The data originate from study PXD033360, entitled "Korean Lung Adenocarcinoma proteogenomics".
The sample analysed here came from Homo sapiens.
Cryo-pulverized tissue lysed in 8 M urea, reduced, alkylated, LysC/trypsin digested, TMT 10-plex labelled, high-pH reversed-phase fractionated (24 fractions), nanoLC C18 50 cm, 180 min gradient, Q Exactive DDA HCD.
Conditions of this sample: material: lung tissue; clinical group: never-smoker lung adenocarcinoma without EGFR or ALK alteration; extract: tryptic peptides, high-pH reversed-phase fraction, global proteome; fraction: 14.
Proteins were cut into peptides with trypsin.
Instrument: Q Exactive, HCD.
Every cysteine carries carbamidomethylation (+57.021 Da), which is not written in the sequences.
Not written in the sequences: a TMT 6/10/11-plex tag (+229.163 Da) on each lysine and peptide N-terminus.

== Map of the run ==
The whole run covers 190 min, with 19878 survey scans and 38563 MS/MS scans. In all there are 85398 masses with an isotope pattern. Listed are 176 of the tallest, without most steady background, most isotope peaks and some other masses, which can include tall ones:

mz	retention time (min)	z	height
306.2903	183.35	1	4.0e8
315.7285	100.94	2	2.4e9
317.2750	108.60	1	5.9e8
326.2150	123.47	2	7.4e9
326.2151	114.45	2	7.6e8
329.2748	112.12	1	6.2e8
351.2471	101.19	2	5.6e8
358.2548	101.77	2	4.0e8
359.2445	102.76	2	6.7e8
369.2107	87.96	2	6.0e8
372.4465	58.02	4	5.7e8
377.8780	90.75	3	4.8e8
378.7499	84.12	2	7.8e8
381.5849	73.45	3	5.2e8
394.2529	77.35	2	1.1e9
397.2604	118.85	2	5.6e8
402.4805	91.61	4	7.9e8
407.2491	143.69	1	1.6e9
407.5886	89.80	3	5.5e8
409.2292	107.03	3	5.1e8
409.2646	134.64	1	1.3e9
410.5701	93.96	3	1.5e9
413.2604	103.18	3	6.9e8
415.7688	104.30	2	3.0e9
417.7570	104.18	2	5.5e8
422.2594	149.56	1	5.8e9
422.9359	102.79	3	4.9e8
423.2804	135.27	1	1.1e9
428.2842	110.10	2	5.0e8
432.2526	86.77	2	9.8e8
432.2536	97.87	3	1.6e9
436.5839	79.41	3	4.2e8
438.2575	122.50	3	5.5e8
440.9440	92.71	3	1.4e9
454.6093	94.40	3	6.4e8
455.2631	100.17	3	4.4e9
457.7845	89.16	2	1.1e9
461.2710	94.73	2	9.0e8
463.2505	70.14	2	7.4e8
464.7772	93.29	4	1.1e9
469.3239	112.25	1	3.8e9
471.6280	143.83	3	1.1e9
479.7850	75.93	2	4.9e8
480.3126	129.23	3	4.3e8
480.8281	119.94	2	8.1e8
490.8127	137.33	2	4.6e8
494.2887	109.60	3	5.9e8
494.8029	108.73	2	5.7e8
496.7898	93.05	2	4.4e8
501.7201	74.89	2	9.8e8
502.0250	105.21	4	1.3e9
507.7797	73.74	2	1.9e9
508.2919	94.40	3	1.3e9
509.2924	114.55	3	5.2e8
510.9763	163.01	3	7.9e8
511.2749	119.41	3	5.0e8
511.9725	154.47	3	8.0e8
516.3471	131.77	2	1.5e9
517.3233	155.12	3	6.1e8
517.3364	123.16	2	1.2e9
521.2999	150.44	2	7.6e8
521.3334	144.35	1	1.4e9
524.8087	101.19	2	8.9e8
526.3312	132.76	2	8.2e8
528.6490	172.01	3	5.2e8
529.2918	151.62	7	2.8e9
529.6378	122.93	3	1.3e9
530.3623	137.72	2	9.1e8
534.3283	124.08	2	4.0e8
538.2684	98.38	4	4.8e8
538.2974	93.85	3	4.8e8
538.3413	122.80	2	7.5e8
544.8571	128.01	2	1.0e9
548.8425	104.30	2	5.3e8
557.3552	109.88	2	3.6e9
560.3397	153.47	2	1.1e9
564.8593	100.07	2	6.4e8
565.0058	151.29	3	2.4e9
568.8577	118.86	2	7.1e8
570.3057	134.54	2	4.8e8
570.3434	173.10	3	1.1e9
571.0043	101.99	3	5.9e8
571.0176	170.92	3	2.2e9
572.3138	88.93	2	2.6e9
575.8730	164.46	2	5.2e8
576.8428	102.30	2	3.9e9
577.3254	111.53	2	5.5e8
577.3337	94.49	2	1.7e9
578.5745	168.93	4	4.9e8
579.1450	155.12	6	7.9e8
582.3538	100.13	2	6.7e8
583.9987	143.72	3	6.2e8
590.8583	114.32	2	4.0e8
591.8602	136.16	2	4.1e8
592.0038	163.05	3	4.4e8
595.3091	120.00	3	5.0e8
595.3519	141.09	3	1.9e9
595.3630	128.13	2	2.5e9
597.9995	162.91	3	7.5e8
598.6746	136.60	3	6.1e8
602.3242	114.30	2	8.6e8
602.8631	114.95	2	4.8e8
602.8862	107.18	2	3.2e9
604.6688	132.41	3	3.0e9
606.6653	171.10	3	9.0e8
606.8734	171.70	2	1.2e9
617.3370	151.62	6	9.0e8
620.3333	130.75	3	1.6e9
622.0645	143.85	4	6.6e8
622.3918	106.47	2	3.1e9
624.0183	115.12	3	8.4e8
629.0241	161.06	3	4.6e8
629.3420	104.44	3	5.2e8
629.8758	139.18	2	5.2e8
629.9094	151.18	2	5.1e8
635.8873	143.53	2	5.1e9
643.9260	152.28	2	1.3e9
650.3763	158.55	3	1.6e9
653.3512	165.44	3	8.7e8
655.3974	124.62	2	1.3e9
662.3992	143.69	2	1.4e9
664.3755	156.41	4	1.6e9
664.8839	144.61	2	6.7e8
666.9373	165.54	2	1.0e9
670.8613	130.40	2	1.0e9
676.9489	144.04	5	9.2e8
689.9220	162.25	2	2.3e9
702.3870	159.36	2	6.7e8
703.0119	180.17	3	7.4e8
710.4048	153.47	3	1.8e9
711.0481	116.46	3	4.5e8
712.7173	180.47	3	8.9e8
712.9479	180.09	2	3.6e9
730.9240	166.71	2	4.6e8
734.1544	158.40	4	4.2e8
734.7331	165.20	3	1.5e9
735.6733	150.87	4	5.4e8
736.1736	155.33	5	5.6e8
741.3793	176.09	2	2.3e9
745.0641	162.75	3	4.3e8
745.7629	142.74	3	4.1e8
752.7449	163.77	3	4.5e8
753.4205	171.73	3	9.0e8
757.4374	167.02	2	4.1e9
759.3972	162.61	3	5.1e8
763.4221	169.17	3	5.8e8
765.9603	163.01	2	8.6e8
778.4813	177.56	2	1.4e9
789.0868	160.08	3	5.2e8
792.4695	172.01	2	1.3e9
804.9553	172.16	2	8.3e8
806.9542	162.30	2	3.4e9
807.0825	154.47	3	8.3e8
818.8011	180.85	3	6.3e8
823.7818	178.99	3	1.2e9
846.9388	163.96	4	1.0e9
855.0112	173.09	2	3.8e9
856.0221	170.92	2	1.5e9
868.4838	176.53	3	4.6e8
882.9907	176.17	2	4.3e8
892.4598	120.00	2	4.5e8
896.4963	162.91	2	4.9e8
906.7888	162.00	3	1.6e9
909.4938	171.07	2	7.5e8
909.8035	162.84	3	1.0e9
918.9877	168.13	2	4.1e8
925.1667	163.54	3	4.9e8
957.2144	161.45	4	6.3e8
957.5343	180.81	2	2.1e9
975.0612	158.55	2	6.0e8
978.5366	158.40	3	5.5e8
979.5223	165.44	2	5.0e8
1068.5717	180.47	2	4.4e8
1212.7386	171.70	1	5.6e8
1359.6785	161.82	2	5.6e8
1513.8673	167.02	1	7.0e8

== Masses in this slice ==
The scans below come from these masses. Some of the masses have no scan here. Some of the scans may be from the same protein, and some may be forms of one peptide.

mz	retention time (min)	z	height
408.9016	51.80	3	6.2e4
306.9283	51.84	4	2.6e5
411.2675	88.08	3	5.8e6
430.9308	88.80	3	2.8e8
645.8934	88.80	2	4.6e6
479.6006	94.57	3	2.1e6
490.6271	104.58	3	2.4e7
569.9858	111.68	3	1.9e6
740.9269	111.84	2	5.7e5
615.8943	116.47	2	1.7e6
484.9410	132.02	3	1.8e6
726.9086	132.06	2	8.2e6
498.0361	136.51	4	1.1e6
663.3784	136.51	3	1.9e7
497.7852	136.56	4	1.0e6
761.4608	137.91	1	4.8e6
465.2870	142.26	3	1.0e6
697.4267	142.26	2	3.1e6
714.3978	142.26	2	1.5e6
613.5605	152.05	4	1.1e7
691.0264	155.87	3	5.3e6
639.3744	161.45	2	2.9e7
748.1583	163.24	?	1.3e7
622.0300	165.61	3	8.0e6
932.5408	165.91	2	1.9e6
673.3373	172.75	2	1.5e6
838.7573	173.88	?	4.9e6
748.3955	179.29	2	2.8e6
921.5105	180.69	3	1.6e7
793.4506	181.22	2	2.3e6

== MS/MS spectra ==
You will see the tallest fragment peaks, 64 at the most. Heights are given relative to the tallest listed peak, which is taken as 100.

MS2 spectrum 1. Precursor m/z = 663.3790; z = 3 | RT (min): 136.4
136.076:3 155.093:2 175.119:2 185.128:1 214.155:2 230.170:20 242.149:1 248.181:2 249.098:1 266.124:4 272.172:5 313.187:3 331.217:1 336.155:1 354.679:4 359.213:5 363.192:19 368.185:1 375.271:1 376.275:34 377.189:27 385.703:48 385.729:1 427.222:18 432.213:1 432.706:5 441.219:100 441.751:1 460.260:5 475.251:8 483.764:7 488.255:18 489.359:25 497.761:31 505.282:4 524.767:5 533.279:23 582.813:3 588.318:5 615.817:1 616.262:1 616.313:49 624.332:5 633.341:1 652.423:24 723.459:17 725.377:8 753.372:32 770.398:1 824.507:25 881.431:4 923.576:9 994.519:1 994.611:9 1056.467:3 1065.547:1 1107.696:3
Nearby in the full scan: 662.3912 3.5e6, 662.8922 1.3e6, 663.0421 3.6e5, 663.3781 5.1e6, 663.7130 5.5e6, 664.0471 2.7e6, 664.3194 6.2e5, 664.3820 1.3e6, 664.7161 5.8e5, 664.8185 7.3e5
Explained peaks:
y1 376.275
y2 489.359
y3 652.423
y4 723.459
y5 824.507
y6 923.576
y7 994.611
y8 1107.696
b1 359.213
b2 488.255
b3 616.313
b4 753.372
b4++ 377.189
b5 881.431
b5++ 441.219
b6 994.519
b6++ 497.761
b7 1065.547
b7++ 533.279
b8++ 582.813
b9++ 633.341
b4-H2O++ 368.185
b5-H2O++ 432.213
b5-NH3++ 432.706
b7-NH3++ 524.767
b9-H2O++ 624.332
a1 331.217
a2 460.260
a3 588.318
a4 725.377
internal LA 185.128
internal QL-CO 214.155
internal QL 242.149
internal QH 266.124
internal QLA 313.187
internal TAY 336.155
imm Y 136.076
intact tag 230.170
Match: EEQHQLAVTAYLK
Confidence in the match: 99%
Source protein: Eukaryotic translation initiation factor 3 subunit A (EIF3A, Q14152)

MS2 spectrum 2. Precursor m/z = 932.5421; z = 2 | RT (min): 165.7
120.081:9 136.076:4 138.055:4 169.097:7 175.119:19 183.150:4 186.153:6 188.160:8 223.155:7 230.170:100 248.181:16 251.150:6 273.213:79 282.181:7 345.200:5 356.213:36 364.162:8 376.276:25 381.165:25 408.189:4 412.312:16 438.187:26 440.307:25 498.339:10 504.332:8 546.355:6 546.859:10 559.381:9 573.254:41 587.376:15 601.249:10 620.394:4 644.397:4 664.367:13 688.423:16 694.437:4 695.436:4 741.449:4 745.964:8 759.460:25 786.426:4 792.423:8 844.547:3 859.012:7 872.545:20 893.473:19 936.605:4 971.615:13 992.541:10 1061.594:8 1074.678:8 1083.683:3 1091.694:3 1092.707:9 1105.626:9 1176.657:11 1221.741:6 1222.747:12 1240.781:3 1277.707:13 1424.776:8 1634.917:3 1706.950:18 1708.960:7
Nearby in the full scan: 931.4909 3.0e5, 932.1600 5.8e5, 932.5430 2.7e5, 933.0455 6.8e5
Explained peaks:
y1 376.276
y2 504.332
y3 664.367
y4 792.423
y5 893.473
y6 992.541
y7 1105.626
y8 1176.657
y9 1277.707
y10 1424.776
b2 440.307
b3 587.376
b4 688.423
b5 759.460
b6 872.545
b7 971.615
b5-H2O 741.449
a2 412.312
a3 559.381
a6 844.547
imm F 120.081
intact tag 230.170
Match: PLFTALVTQCQK
Confidence in the match: 99%
Source protein: NAD(P)H-hydrate epimerase (NAXE, Q8NCW5)

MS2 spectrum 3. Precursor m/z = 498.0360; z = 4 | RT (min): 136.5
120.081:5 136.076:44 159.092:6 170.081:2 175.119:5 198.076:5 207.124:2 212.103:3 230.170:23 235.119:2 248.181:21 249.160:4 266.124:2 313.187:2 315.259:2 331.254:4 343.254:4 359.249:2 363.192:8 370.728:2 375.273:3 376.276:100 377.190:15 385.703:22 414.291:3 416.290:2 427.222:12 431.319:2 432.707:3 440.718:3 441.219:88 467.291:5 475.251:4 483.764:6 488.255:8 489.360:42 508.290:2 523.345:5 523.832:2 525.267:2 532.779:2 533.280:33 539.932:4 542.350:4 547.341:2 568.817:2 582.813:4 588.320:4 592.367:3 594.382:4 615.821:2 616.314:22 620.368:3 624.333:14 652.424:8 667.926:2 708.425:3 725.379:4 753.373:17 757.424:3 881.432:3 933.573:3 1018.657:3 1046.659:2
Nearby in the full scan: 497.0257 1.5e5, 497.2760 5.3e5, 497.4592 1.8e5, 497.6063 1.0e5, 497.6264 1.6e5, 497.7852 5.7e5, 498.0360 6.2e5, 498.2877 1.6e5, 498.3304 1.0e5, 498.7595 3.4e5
Explained peaks:
y1 376.276
y2 489.360
y3 652.424
b2 488.255
b3 616.314
b4 753.373
b4++ 377.190
b5 881.432
b5++ 441.219
b7++ 533.280
b8++ 582.813
y1-NH3 359.249
b5-NH3++ 432.707
b9-H2O++ 624.333
a3 588.320
a4 725.379
internal QH 266.124
internal QLA 313.187
imm Y 136.076
intact tag 230.170
Match: EEQHQLAVTAYLK at M+1
Confidence in the match: 99%
Source protein: Eukaryotic translation initiation factor 3 subunit A (EIF3A, Q14152)

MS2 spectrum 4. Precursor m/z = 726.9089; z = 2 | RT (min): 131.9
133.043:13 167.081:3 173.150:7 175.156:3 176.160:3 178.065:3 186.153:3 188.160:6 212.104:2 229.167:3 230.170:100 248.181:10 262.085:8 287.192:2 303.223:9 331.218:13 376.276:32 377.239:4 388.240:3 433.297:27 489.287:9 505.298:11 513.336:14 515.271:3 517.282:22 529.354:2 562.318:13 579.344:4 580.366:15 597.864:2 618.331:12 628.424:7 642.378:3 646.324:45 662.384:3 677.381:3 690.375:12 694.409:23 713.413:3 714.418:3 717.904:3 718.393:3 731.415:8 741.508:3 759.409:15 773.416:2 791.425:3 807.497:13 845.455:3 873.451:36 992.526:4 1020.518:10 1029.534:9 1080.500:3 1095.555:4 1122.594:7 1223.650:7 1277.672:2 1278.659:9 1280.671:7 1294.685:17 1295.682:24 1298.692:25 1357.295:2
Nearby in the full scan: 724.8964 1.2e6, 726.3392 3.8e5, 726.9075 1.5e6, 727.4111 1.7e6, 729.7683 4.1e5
Explained peaks:
y1 376.276
y2 433.297
y3 580.366
y4 694.409
y5 807.497
y8 1122.594
b1 331.218
b2 388.240
b3 517.282
b4 646.324
b5 759.409
b6 873.451
b7 1020.518
y4-NH3 677.381
a1 303.223
a3 489.287
a4 618.331
a5 731.415
a6 845.455
a7 992.526
precursor-H2O++ 717.904
precursor-NH3++ 718.393
intact tag 230.170
Match: TGEEINFGK
Confidence in the match: 99%
Source protein: Double-strand break repair protein MRE11 (MRE11, P49959)

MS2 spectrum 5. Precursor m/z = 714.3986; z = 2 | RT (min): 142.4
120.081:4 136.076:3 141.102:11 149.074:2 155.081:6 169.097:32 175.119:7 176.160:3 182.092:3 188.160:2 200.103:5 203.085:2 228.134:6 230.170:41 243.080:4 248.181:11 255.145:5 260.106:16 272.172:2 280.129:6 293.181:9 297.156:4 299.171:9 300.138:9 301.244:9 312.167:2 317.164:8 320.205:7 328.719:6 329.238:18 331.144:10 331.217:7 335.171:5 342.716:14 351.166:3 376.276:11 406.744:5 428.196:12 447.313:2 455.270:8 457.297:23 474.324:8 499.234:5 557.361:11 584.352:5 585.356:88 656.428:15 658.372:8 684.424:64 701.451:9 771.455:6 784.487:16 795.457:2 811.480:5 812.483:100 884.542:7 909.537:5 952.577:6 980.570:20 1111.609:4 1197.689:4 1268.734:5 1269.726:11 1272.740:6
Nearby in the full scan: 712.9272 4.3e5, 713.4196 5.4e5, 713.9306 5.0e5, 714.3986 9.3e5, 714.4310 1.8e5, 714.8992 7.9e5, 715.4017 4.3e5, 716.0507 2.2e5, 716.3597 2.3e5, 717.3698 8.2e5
Explained peaks:
b1 329.238
b2 457.297
b3 585.356
b4 684.424
b5 812.483
b6 909.537
b7 980.570
b8 1111.609
y3-H2O 299.171
b5-NH3 795.457
a1 301.244
a3 557.361
a4 656.428
a5 784.487
a7 952.577
internal PA-CO 141.102
internal PA 169.097
internal QA 200.103
internal AM 203.085
internal QV 228.134
internal MQ 260.106
internal QPA 297.156
internal PAM 300.138
internal AMQ 331.144
internal QPAM 428.196
internal PAMQA 499.234
intact tag 230.170
Match: VQQVQPAMQAV
Confidence in the match: 99%
Source protein: Protein Niban 2 (NIBAN2, Q96TA1)

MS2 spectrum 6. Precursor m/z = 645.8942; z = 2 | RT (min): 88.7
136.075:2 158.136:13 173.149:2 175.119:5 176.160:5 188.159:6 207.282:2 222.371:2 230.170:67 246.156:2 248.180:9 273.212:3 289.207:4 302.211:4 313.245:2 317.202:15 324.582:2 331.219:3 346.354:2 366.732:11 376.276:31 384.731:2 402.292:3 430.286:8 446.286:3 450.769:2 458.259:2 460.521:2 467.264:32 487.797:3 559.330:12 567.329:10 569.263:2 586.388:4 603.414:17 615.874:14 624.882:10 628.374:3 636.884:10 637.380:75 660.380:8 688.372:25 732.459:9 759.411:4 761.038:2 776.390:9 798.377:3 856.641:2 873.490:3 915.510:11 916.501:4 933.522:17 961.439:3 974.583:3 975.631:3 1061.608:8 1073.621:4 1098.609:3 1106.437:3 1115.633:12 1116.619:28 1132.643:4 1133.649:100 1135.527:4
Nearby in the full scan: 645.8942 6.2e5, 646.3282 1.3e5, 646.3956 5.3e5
Explained peaks:
y1 376.276
y3 603.414
y4 732.459
y4++ 366.732
y6 974.583
y6++ 487.797
b1 317.202
b2 430.286
b3 559.330
b4 688.372
b5 759.411
b6 915.510
b6++ 458.259
y3-NH3 586.388
a1 289.207
a2 402.292
a4 660.380
precursor-H2O++ 636.884
precursor-NH3++ 637.380
intact tag 230.170
Match: SLEEARK
Confidence in the match: 95%
Source protein: Glutathione S-transferase A1 (GSTA1, P08263) (or a close relative)

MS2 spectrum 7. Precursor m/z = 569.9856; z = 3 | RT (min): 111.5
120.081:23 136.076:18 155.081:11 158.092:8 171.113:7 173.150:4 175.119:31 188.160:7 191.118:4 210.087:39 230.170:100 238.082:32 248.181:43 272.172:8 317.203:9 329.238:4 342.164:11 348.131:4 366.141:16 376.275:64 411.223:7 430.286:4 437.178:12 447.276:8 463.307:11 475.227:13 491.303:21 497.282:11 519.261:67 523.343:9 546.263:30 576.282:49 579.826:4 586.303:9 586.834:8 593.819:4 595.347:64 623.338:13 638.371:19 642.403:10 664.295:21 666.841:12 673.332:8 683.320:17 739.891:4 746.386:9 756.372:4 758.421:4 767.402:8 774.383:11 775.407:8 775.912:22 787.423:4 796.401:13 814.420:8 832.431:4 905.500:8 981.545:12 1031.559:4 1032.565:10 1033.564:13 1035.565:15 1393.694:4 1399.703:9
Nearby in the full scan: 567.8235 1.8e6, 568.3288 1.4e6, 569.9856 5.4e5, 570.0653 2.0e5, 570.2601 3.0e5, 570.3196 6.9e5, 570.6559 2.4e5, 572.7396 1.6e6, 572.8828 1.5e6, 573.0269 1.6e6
Explained peaks:
y1 376.275
y2 491.303
y3 638.371
y8++ 595.347
b1 317.203
b3 519.261
b4 576.282
b5 673.332
b10++ 666.841
y5-NH3 905.500
y8-NH3++ 586.834
imm F 120.081
intact tag 230.170
Match: SSDGPIQRFDK
Confidence in the match: 99%
Source protein: Mediator of RNA polymerase II transcription subunit 29 (MED29, Q9NX70)

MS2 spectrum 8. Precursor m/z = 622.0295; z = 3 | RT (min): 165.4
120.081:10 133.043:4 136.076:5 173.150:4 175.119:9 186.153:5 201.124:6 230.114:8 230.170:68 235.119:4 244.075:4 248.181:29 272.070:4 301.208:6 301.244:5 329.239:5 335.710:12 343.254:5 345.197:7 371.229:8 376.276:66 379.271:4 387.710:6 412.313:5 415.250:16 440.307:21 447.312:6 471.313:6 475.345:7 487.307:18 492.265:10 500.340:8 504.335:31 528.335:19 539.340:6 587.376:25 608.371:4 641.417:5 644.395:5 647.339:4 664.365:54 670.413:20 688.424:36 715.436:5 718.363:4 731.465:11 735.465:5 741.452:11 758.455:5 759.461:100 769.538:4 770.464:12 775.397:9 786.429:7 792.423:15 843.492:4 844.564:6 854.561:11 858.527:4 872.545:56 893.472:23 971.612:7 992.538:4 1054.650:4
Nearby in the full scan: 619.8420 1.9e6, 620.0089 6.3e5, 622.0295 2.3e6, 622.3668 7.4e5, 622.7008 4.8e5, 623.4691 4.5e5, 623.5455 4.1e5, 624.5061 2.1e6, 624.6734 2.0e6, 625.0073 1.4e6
The same neutral mass as scan 2, in a different charge state and at about the same time. Shared peaks include that scan's b6, b7, y1, y2, y3, y4, y5 and y6.
Explained peaks:
y1 376.276
y2 504.335
y3 664.365
y4 792.423
y5 893.472
y6 992.538
b2 440.307
b3 587.376
b4 688.424
b5 759.461
b6 872.545
b7 971.612
y2-NH3 487.307
y3-NH3 647.339
y4-NH3 775.397
b4-H2O 670.413
b5-H2O 741.452
b8-H2O 1054.650
a2 412.313
a5 731.465
internal VT 201.124
internal TQ 230.114
imm F 120.081
imm C(cam) 133.043
intact tag 230.170
Match: PLFTALVTQCQK
Confidence in the match: 98%
Source protein: NAD(P)H-hydrate epimerase (NAXE, Q8NCW5)

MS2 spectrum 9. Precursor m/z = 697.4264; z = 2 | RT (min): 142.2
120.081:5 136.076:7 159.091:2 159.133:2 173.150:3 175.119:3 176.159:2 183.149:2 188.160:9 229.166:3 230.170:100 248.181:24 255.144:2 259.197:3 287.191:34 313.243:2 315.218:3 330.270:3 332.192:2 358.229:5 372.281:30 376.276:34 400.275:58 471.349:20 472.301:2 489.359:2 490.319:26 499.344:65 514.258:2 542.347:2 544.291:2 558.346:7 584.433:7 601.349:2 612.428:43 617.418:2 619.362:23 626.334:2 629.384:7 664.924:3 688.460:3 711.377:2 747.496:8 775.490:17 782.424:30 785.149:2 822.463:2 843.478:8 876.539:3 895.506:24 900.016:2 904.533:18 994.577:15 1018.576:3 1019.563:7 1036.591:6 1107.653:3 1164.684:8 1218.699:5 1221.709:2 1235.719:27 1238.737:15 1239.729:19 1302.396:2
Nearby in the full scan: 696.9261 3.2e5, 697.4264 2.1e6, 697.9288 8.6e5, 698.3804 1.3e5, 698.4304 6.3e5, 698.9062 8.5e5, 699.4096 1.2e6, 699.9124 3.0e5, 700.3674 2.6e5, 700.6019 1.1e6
Explained peaks:
y1 376.276
y2 490.319
y3 619.362
y4 782.424
y5 895.506
y6 994.577
y7 1107.653
b1 287.191
b2 400.275
b3 499.344
b4 612.428
b5 775.490
b6 904.533
b7 1018.576
y3-H2O 601.349
a1 259.197
a2 372.281
a3 471.349
a4 584.433
a5 747.496
a6 876.539
imm Y 136.076
intact tag 230.170
Match: GLVLYENK
Confidence in the match: 99%
Source protein: Protein Niban 2 (NIBAN2, Q96TA1)

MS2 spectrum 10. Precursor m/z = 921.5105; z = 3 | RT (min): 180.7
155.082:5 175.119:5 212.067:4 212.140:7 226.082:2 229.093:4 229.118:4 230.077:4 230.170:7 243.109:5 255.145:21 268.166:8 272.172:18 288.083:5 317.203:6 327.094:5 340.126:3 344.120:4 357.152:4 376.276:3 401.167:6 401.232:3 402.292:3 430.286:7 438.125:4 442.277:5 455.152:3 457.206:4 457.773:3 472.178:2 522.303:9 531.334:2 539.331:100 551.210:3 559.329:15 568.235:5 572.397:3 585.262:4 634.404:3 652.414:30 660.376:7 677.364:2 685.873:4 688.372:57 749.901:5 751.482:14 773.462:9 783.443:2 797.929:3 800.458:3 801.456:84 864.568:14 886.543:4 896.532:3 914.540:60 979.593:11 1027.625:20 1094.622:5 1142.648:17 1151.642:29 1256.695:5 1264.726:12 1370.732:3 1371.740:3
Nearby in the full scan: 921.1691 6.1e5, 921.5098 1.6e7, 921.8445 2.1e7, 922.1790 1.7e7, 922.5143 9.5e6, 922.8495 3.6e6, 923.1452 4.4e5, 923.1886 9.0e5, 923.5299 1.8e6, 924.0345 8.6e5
Explained peaks:
y1 175.119
y2 272.172
y4 442.277
y5 539.331
y6 652.414
y7 751.482
y8 864.568
y9 979.593
y10 1094.622
y11 1151.642
y12 1264.726
b1 317.203
b2 430.286
b3 559.329
b4 688.372
b5 801.456
b6 914.540
b7 1027.625
b8 1142.648
b9 1256.695
b10 1370.732
y2-NH3 255.145
y5-NH3 522.303
b5-H2O 783.443
b6-H2O 896.532
a2 402.292
a3 531.334
a4 660.376
a5 773.462
a6 886.543
internal PG 155.082
internal NN 229.093
internal LD 229.118
internal DN 230.077
internal NQ 243.109
internal LPG 268.166
internal GDD 288.083
internal DNN 344.120
internal NNQ 357.152
internal LGDD 401.167
internal LDNN 457.206
internal DNNQ 472.178
intact tag 230.170
b10 iso1 1371.740
Match: SLEELILDNNQLGDDLVLPGLPR
Confidence in the match: 99%
Source protein: Leucine-rich melanocyte differentiation-associated protein (LRMDA, Q9H2I8)

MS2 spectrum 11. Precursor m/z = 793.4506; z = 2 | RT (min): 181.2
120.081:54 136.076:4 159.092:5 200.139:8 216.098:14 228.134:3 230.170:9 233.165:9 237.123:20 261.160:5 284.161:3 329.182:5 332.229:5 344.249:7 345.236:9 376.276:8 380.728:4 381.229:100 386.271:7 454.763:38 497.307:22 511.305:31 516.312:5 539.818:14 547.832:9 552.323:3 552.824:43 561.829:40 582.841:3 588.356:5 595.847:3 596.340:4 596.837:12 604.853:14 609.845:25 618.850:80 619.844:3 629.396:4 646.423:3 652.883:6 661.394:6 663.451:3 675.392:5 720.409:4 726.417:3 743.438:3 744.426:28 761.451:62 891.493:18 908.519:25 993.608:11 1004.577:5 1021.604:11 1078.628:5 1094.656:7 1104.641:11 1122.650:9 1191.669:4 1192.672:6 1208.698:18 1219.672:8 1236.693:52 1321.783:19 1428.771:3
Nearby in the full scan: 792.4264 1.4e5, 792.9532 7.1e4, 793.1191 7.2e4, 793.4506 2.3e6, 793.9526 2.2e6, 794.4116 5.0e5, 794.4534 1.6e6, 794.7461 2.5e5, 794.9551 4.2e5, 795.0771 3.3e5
Explained peaks:
y2 237.123
b1 386.271
b3 646.423
b4 761.451
b5 908.519
b5++ 454.763
b6 1021.604
b6++ 511.305
b7 1122.650
b7++ 561.829
b8 1236.693
b8++ 618.850
b9++ 675.392
b2-NH3 516.312
b3-NH3 629.396
b4-H2O 743.438
b4-NH3 744.426
b5-NH3 891.493
b6-NH3 1004.577
b7-H2O 1104.641
b7-H2O++ 552.824
b8-NH3 1219.672
b8-H2O++ 609.845
a6 993.608
a7 1094.656
a8 1208.698
internal NI-CO 200.139
internal TN 216.098
internal NI 228.134
internal FL-CO 233.165
internal FL 261.160
internal ITN 329.182
imm F 120.081
intact tag 230.170
Match: RFLDFITNIFA
Confidence in the match: 99%
Source protein: Phosphatidylinositol 5-phosphate 4-kinase type-2 gamma (PIP4K2C, Q8TBX8)

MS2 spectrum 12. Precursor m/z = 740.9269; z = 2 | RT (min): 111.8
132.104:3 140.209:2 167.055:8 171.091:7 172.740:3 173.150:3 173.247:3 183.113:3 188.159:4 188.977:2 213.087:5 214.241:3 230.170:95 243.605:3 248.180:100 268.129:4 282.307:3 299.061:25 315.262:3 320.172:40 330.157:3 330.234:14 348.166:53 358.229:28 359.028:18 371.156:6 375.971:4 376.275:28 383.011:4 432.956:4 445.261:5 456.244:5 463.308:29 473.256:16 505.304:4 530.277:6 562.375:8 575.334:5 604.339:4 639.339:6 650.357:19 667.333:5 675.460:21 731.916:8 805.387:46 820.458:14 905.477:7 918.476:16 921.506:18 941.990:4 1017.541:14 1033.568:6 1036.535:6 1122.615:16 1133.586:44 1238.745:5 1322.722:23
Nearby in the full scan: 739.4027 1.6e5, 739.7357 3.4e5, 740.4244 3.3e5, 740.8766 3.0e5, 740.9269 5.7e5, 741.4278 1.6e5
Explained peaks:
y1 376.275
y2 463.308
y3 562.375
y4 675.460
y9 1122.615
b1 358.229
b2 445.261
b6 805.387
b7 918.476
b8 1017.541
a1 330.234
precursor-NH3++ 731.916
intact tag 230.170
Match: QSSASDLVSK at M+1
Confidence in the match: 99%
Source protein: Histone-lysine N-methyltransferase 2A (KMT2A, Q03164)

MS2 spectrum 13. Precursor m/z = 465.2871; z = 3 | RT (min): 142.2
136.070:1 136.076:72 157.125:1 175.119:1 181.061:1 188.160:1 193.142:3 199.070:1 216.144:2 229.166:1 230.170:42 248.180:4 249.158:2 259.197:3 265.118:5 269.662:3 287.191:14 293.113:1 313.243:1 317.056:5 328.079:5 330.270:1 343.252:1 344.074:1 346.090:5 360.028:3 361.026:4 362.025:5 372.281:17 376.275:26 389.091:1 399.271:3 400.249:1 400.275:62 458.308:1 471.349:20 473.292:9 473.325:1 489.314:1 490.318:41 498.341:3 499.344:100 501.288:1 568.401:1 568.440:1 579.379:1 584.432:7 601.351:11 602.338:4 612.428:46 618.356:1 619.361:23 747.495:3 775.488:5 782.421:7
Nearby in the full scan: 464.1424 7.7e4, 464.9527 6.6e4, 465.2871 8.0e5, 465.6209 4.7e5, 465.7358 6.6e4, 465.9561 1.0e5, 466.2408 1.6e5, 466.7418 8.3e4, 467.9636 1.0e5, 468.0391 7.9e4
The same neutral mass as scan 9, at another charge and at about the same time. The peaks in common include scan 9's b2, b3, b4, b5, y1, y2, y3 and y4.
Explained peaks:
y1 376.275
y2 490.318
y3 619.361
y4 782.421
b1 287.191
b2 400.275
b3 499.344
b4 612.428
b5 775.488
y2-NH3 473.292
y3-H2O 601.351
y3-NH3 602.338
a1 259.197
a2 372.281
a3 471.349
a4 584.432
a5 747.495
internal YE-CO 265.118
internal YE 293.113
imm Y 136.076
intact tag 230.170
Match: GLVLYENK
Confidence in the match: 99%
Source protein: Protein Niban 2 (NIBAN2, Q96TA1)

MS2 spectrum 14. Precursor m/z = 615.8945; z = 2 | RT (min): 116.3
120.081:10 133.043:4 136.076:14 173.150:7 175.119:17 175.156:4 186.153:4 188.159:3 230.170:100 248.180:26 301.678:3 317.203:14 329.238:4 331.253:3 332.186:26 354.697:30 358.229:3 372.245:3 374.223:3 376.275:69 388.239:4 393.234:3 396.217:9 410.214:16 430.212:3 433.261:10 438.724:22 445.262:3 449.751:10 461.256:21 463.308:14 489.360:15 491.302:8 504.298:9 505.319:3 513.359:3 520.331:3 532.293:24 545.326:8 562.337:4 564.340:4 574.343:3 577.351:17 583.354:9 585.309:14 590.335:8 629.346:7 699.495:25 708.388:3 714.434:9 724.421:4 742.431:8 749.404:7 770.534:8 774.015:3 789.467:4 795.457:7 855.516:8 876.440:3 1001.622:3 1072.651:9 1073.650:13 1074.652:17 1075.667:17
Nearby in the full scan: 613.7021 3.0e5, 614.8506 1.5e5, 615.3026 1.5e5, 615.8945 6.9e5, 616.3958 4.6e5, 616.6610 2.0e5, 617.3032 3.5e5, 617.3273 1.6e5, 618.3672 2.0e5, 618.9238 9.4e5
Explained peaks:
y1 376.275
y2 489.360
y4 699.495
y5 770.534
b1 317.203
b2 374.223
b3 461.256
b4 532.293
b5 629.346
b6 742.431
b7 855.516
b6-H2O 724.421
a3 433.261
a4 504.298
a6 714.434
intact tag 230.170
Match: SGSAPILK
Confidence in the match: 99%
Source protein: Protein Niban 2 (NIBAN2, Q96TA1)

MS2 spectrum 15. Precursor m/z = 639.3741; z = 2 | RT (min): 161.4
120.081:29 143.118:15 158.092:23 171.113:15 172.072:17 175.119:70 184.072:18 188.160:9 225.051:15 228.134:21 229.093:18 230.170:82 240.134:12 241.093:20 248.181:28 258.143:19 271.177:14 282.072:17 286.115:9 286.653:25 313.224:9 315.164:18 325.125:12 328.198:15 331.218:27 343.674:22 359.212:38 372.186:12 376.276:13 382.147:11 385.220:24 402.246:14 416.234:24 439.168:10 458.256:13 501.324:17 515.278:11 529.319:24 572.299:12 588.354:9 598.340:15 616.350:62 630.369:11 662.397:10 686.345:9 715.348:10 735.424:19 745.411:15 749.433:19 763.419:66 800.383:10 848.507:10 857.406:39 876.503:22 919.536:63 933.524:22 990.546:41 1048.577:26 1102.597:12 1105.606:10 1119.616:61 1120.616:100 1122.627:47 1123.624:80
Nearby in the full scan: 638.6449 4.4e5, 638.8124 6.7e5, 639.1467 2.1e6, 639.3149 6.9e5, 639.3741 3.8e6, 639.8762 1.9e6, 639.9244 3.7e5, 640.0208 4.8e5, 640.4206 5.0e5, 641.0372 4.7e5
Explained peaks:
y1 175.119
y4 402.246
y6 662.397
y7 749.433
y9 919.536
b1 359.212
b2 416.234
b3 529.319
b4 616.350
b5 763.419
b6 876.503
b7 933.524
b8 990.546
y1-NH3 158.092
y2-NH3 271.177
y3-NH3 328.198
y4-NH3 385.220
b4-H2O 598.340
b5-H2O 745.411
a1 331.218
a3 501.324
a4 588.354
a5 735.424
a6 848.507
precursor-H2O++ 630.369
internal GL-CO 143.118
internal GL 171.113
internal LGG 228.134
internal GLS-H2O 240.134
internal GLS 258.143
imm F 120.081
intact tag 230.170
Match: EGLSFLGGLR
Confidence in the match: 99%
Source protein: Rab11 family-interacting protein 1 (RAB11FIP1, Q6WKZ4)

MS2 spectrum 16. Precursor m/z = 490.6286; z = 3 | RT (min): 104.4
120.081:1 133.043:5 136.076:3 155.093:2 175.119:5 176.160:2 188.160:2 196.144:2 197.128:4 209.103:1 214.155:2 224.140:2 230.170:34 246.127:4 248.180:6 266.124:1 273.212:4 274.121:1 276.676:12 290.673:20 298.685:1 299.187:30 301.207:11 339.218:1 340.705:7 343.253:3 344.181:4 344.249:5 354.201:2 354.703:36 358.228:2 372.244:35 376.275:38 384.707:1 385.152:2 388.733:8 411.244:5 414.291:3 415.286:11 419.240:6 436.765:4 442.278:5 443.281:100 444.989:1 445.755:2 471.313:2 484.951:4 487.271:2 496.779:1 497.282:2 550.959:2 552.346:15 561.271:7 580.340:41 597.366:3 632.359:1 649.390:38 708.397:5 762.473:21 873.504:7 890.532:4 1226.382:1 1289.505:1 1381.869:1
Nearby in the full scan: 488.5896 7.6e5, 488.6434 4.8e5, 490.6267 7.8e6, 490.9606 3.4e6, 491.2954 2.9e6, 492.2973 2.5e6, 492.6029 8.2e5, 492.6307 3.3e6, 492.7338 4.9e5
Explained peaks:
y1 376.275
y3 649.390
y4 762.473
y5 890.532
b1 301.207
b2 372.244
b3 443.281
b4 580.340
b4++ 290.673
b5 708.397
b5++ 354.703
b6++ 411.244
y3-NH3 632.359
y5-NH3 873.504
a1 273.212
a2 344.249
a3 415.286
a4 552.346
precursor-NH3+++ 484.951
internal AH 209.103
internal LC-CO 246.127
internal HQ 266.124
internal LC 274.121
imm C(cam) 133.043
intact tag 230.170
Match: AAAHQLCLK
Confidence in the match: 99%
Source protein: PDZ and LIM domain protein 3 (PDLIM3, Q53GG5)

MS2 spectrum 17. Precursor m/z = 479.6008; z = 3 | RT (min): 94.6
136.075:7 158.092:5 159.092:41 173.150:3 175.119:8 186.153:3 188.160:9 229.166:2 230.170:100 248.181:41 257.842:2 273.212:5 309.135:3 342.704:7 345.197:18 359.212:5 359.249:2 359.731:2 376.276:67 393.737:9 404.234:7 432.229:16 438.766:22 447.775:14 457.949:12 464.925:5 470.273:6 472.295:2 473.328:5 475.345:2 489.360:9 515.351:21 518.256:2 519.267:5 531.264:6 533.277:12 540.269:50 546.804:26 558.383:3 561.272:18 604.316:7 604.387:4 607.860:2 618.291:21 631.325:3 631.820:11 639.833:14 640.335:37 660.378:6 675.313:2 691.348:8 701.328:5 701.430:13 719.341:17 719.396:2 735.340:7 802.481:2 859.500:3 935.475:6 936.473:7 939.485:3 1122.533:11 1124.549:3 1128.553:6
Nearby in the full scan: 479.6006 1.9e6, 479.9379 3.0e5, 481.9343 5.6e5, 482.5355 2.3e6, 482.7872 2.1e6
Explained peaks:
y1 376.276
y3++ 359.731
y5++ 438.766
y7++ 546.804
b1 345.197
b2 432.229
b3 561.272
b4 618.291
b5 719.341
b7++ 531.264
y1-NH3 359.249
y2-NH3 515.351
y3-NH3 701.430
y4-NH3 802.481
y5-NH3 859.500
b5-H2O 701.328
a2 404.234
a3 533.277
a5 691.348
imm W 159.092
intact tag 230.170
Match: DSEGTWRK
Confidence in the match: 85%
Source protein: Eukaryotic translation initiation factor 3 subunit A (EIF3A, Q14152)

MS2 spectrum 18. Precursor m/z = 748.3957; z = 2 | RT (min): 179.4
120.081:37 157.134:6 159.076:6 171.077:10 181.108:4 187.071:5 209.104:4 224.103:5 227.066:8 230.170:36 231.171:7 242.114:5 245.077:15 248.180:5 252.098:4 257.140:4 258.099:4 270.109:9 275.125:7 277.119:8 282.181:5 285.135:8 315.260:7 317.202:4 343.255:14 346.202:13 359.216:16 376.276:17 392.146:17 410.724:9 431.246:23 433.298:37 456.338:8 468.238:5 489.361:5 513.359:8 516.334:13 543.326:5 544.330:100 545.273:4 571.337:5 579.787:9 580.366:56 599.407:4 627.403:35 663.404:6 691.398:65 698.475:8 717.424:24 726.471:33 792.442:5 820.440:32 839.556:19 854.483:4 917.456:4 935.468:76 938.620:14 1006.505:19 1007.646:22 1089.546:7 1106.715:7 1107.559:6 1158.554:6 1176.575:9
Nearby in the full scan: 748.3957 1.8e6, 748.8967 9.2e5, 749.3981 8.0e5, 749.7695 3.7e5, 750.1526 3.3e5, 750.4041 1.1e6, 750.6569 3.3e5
Explained peaks:
y2 231.171
b1 317.202
b2 431.246
b3 544.330
b4 691.398
b5 820.440
b6 935.468
b7 1006.505
b8 1107.559
b6-H2O 917.456
b8-H2O 1089.546
b9-H2O 1176.575
a3 516.334
a4 663.404
a5 792.442
internal SA 159.076
internal DA 187.071
internal ED-H2O 227.066
internal ED 245.077
internal FE 277.119
internal FED 392.146
imm F 120.081
intact tag 230.170
Match: SNLFEDATSALV
Confidence in the match: 99%
Source protein: UV excision repair protein RAD23 homolog B (RAD23B, P54727)

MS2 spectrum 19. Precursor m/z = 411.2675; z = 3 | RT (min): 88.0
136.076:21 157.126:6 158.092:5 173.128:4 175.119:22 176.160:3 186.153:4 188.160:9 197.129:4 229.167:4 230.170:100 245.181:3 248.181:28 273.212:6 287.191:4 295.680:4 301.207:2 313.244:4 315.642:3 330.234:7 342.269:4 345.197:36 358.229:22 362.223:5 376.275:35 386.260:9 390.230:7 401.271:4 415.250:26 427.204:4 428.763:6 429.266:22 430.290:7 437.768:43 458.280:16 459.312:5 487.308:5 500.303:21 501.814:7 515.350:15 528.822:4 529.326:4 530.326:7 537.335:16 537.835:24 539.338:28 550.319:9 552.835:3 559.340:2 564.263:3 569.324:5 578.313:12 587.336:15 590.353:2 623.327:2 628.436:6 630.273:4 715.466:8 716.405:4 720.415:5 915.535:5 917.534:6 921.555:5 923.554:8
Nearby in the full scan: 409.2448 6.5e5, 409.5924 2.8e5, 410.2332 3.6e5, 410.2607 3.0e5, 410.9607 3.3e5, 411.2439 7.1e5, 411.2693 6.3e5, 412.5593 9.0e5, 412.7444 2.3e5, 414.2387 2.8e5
Explained peaks:
y1 376.275
b1 287.191
b2 358.229
b3 429.266
b4 500.303
b5 587.336
b7++ 428.763
y2-NH3 515.350
y3-NH3 628.436
y4-NH3 715.466
b5-H2O 569.324
a2 330.234
a3 401.271
a5 559.340
intact tag 230.170
Match: GAAASLRK
Confidence in the match: 90%
Source protein: Probable E3 ubiquitin-protein ligase IRF2BPL (IRF2BPL, Q9H1B7)

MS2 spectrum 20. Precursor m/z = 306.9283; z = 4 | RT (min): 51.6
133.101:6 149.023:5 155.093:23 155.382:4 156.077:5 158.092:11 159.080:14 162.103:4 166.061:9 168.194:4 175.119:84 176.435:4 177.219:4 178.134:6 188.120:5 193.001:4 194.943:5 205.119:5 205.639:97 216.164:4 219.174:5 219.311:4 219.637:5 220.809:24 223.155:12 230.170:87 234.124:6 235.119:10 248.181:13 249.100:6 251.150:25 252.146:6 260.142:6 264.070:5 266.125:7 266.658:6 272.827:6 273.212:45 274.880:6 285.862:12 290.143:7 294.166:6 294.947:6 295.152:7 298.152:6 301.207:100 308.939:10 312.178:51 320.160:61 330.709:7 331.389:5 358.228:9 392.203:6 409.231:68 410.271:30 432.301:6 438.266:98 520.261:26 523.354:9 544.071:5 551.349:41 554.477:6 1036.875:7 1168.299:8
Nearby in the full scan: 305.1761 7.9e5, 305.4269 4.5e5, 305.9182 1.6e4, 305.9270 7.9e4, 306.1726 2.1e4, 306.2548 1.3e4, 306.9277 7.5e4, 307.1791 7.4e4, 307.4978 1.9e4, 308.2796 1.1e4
Explained peaks:
y1 175.119
y2 312.178
y3 409.231
y3++ 205.119
b1 301.207
b2 438.266
b2++ 219.637
b3 551.349
b5+++ 272.827
y1-NH3 158.092
y2-H2O 294.166
y2-NH3 295.152
y3-NH3 392.203
y4-NH3 520.261
a1 273.212
a2 410.271
a3 523.354
internal HL-CO 223.155
internal PH 235.119
internal HL 251.150
internal HQ 266.125
intact tag 230.170
Match: AHLHQPHR
Confidence in the match: 99%
Source protein: Rap guanine nucleotide exchange factor 6 (RAPGEF6, Q8TEU7)

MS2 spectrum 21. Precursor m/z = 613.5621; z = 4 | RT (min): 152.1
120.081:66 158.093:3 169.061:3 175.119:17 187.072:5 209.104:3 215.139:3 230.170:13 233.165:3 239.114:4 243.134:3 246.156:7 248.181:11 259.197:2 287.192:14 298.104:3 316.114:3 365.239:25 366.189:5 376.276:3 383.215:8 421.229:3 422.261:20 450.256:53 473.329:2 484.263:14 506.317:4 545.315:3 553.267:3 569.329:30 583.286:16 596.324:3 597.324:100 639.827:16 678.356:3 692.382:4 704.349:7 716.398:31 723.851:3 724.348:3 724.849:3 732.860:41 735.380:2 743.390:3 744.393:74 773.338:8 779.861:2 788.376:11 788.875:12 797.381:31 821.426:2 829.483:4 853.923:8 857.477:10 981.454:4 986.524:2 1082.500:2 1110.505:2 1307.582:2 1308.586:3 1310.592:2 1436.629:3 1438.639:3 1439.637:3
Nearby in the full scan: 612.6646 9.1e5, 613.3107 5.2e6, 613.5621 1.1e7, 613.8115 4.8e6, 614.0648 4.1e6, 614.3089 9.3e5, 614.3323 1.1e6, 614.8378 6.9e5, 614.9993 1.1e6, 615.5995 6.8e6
Explained peaks:
y1 175.119
y2 246.156
b1 287.192
b2 450.256
b3 597.324
b4 744.393
b5 857.477
b6 986.524
y1-NH3 158.093
a1 259.197
a2 422.261
a3 569.329
a4 716.398
a5 829.483
internal EG-H2O 169.061
internal EG 187.072
internal HA 209.104
internal IE-CO 215.139
internal TH 239.114
internal IE 243.134
internal EGE-H2O 298.104
internal EGE 316.114
imm F 120.081
intact tag 230.170
Match: GYFFIEGELYCETHARAR at M+3
Confidence in the match: 85%
Source protein: PDZ and LIM domain protein 3 (PDLIM3, Q53GG5)

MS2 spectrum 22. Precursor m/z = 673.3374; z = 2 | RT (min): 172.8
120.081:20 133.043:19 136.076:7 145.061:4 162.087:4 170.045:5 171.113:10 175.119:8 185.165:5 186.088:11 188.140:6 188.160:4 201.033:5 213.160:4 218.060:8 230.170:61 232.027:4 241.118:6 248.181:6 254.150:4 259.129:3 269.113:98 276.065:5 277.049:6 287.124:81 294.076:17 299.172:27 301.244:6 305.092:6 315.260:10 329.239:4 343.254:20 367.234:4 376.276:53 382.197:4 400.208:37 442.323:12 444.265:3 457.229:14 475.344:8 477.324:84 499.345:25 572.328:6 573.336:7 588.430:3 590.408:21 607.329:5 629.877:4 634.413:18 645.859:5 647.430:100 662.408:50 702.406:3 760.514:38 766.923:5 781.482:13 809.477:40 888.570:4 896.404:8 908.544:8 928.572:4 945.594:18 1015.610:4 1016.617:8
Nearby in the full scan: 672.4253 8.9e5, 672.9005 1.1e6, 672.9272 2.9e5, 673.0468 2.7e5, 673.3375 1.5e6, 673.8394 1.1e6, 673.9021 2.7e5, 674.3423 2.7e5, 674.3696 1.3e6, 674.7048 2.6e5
Explained peaks:
y2 294.076
b1 343.254
b2 442.323
b3 499.345
b4 662.408
b5 809.477
b6 908.544
y2-H2O 276.065
a1 315.260
a4 634.413
a5 781.482
imm F 120.081
imm C(cam) 133.043
imm Y 136.076
intact tag 230.170
Match: IVGYFVSGCD
Confidence in the match: 99%
Source protein: 3-ketoacyl-CoA thiolase, mitochondrial (ACAA2, P42765)

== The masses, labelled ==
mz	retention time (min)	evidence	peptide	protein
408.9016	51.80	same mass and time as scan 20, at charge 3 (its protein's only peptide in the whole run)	AHLHQPHR	RAPGEF6 (rests on one peptide)
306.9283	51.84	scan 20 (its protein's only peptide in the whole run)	AHLHQPHR	RAPGEF6 (rests on one peptide)
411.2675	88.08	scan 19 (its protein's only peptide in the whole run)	GAAASLRK	IRF2BPL (rests on one peptide)
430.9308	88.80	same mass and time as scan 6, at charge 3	SLEEARK	GSTA1 (or a close relative)
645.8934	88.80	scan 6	SLEEARK	GSTA1 (or a close relative)
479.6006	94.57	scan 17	DSEGTWRK	EIF3A
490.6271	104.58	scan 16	AAAHQLCLK	PDLIM3
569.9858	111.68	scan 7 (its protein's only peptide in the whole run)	SSDGPIQRFDK	MED29 (rests on one peptide)
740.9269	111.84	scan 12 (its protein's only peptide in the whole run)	QSSASDLVSK at M+1	KMT2A (rests on one peptide)
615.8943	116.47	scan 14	SGSAPILK	NIBAN2
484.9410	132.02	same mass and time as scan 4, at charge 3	TGEEINFGK	MRE11
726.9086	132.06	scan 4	TGEEINFGK	MRE11
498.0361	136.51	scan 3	EEQHQLAVTAYLK at M+1	EIF3A
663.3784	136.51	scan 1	EEQHQLAVTAYLK	EIF3A
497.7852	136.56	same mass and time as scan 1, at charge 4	EEQHQLAVTAYLK	EIF3A
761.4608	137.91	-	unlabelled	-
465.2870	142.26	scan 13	GLVLYENK	NIBAN2
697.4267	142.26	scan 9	GLVLYENK	NIBAN2
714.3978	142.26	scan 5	VQQVQPAMQAV	NIBAN2
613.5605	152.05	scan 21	GYFFIEGELYCETHARAR at M+3	PDLIM3
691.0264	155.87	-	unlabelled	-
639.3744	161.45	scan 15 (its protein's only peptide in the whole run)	EGLSFLGGLR	RAB11FIP1 (rests on one peptide)
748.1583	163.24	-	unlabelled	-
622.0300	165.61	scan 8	PLFTALVTQCQK	NAXE
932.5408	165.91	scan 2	PLFTALVTQCQK	NAXE
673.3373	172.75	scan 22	IVGYFVSGCD	ACAA2
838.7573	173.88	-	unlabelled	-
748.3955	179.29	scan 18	SNLFEDATSALV	RAD23B
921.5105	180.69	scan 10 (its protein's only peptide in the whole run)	SLEELILDNNQLGDDLVLPGLPR	LRMDA (rests on one peptide)
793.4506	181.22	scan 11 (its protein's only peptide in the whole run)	RFLDFITNIFA	PIP4K2C (rests on one peptide)

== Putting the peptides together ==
- Scans 1, 3 and 17: 2 peptides of Eukaryotic translation initiation factor 3 subunit A (EIF3A, Q14152). These scans cover residues 547-559 and 894-901 of its 1382 residues.
- Scans 5, 9, 13 and 14: 3 peptides of Protein Niban 2 (NIBAN2, Q96TA1). These scans cover residues 97-104, 146-153 and 294-304 of its 746 residues.
- Scans 16 and 21: 2 peptides of PDZ and LIM domain protein 3 (PDLIM3, Q53GG5). These scans cover residues 71-79 and 331-348 of its 364 residues.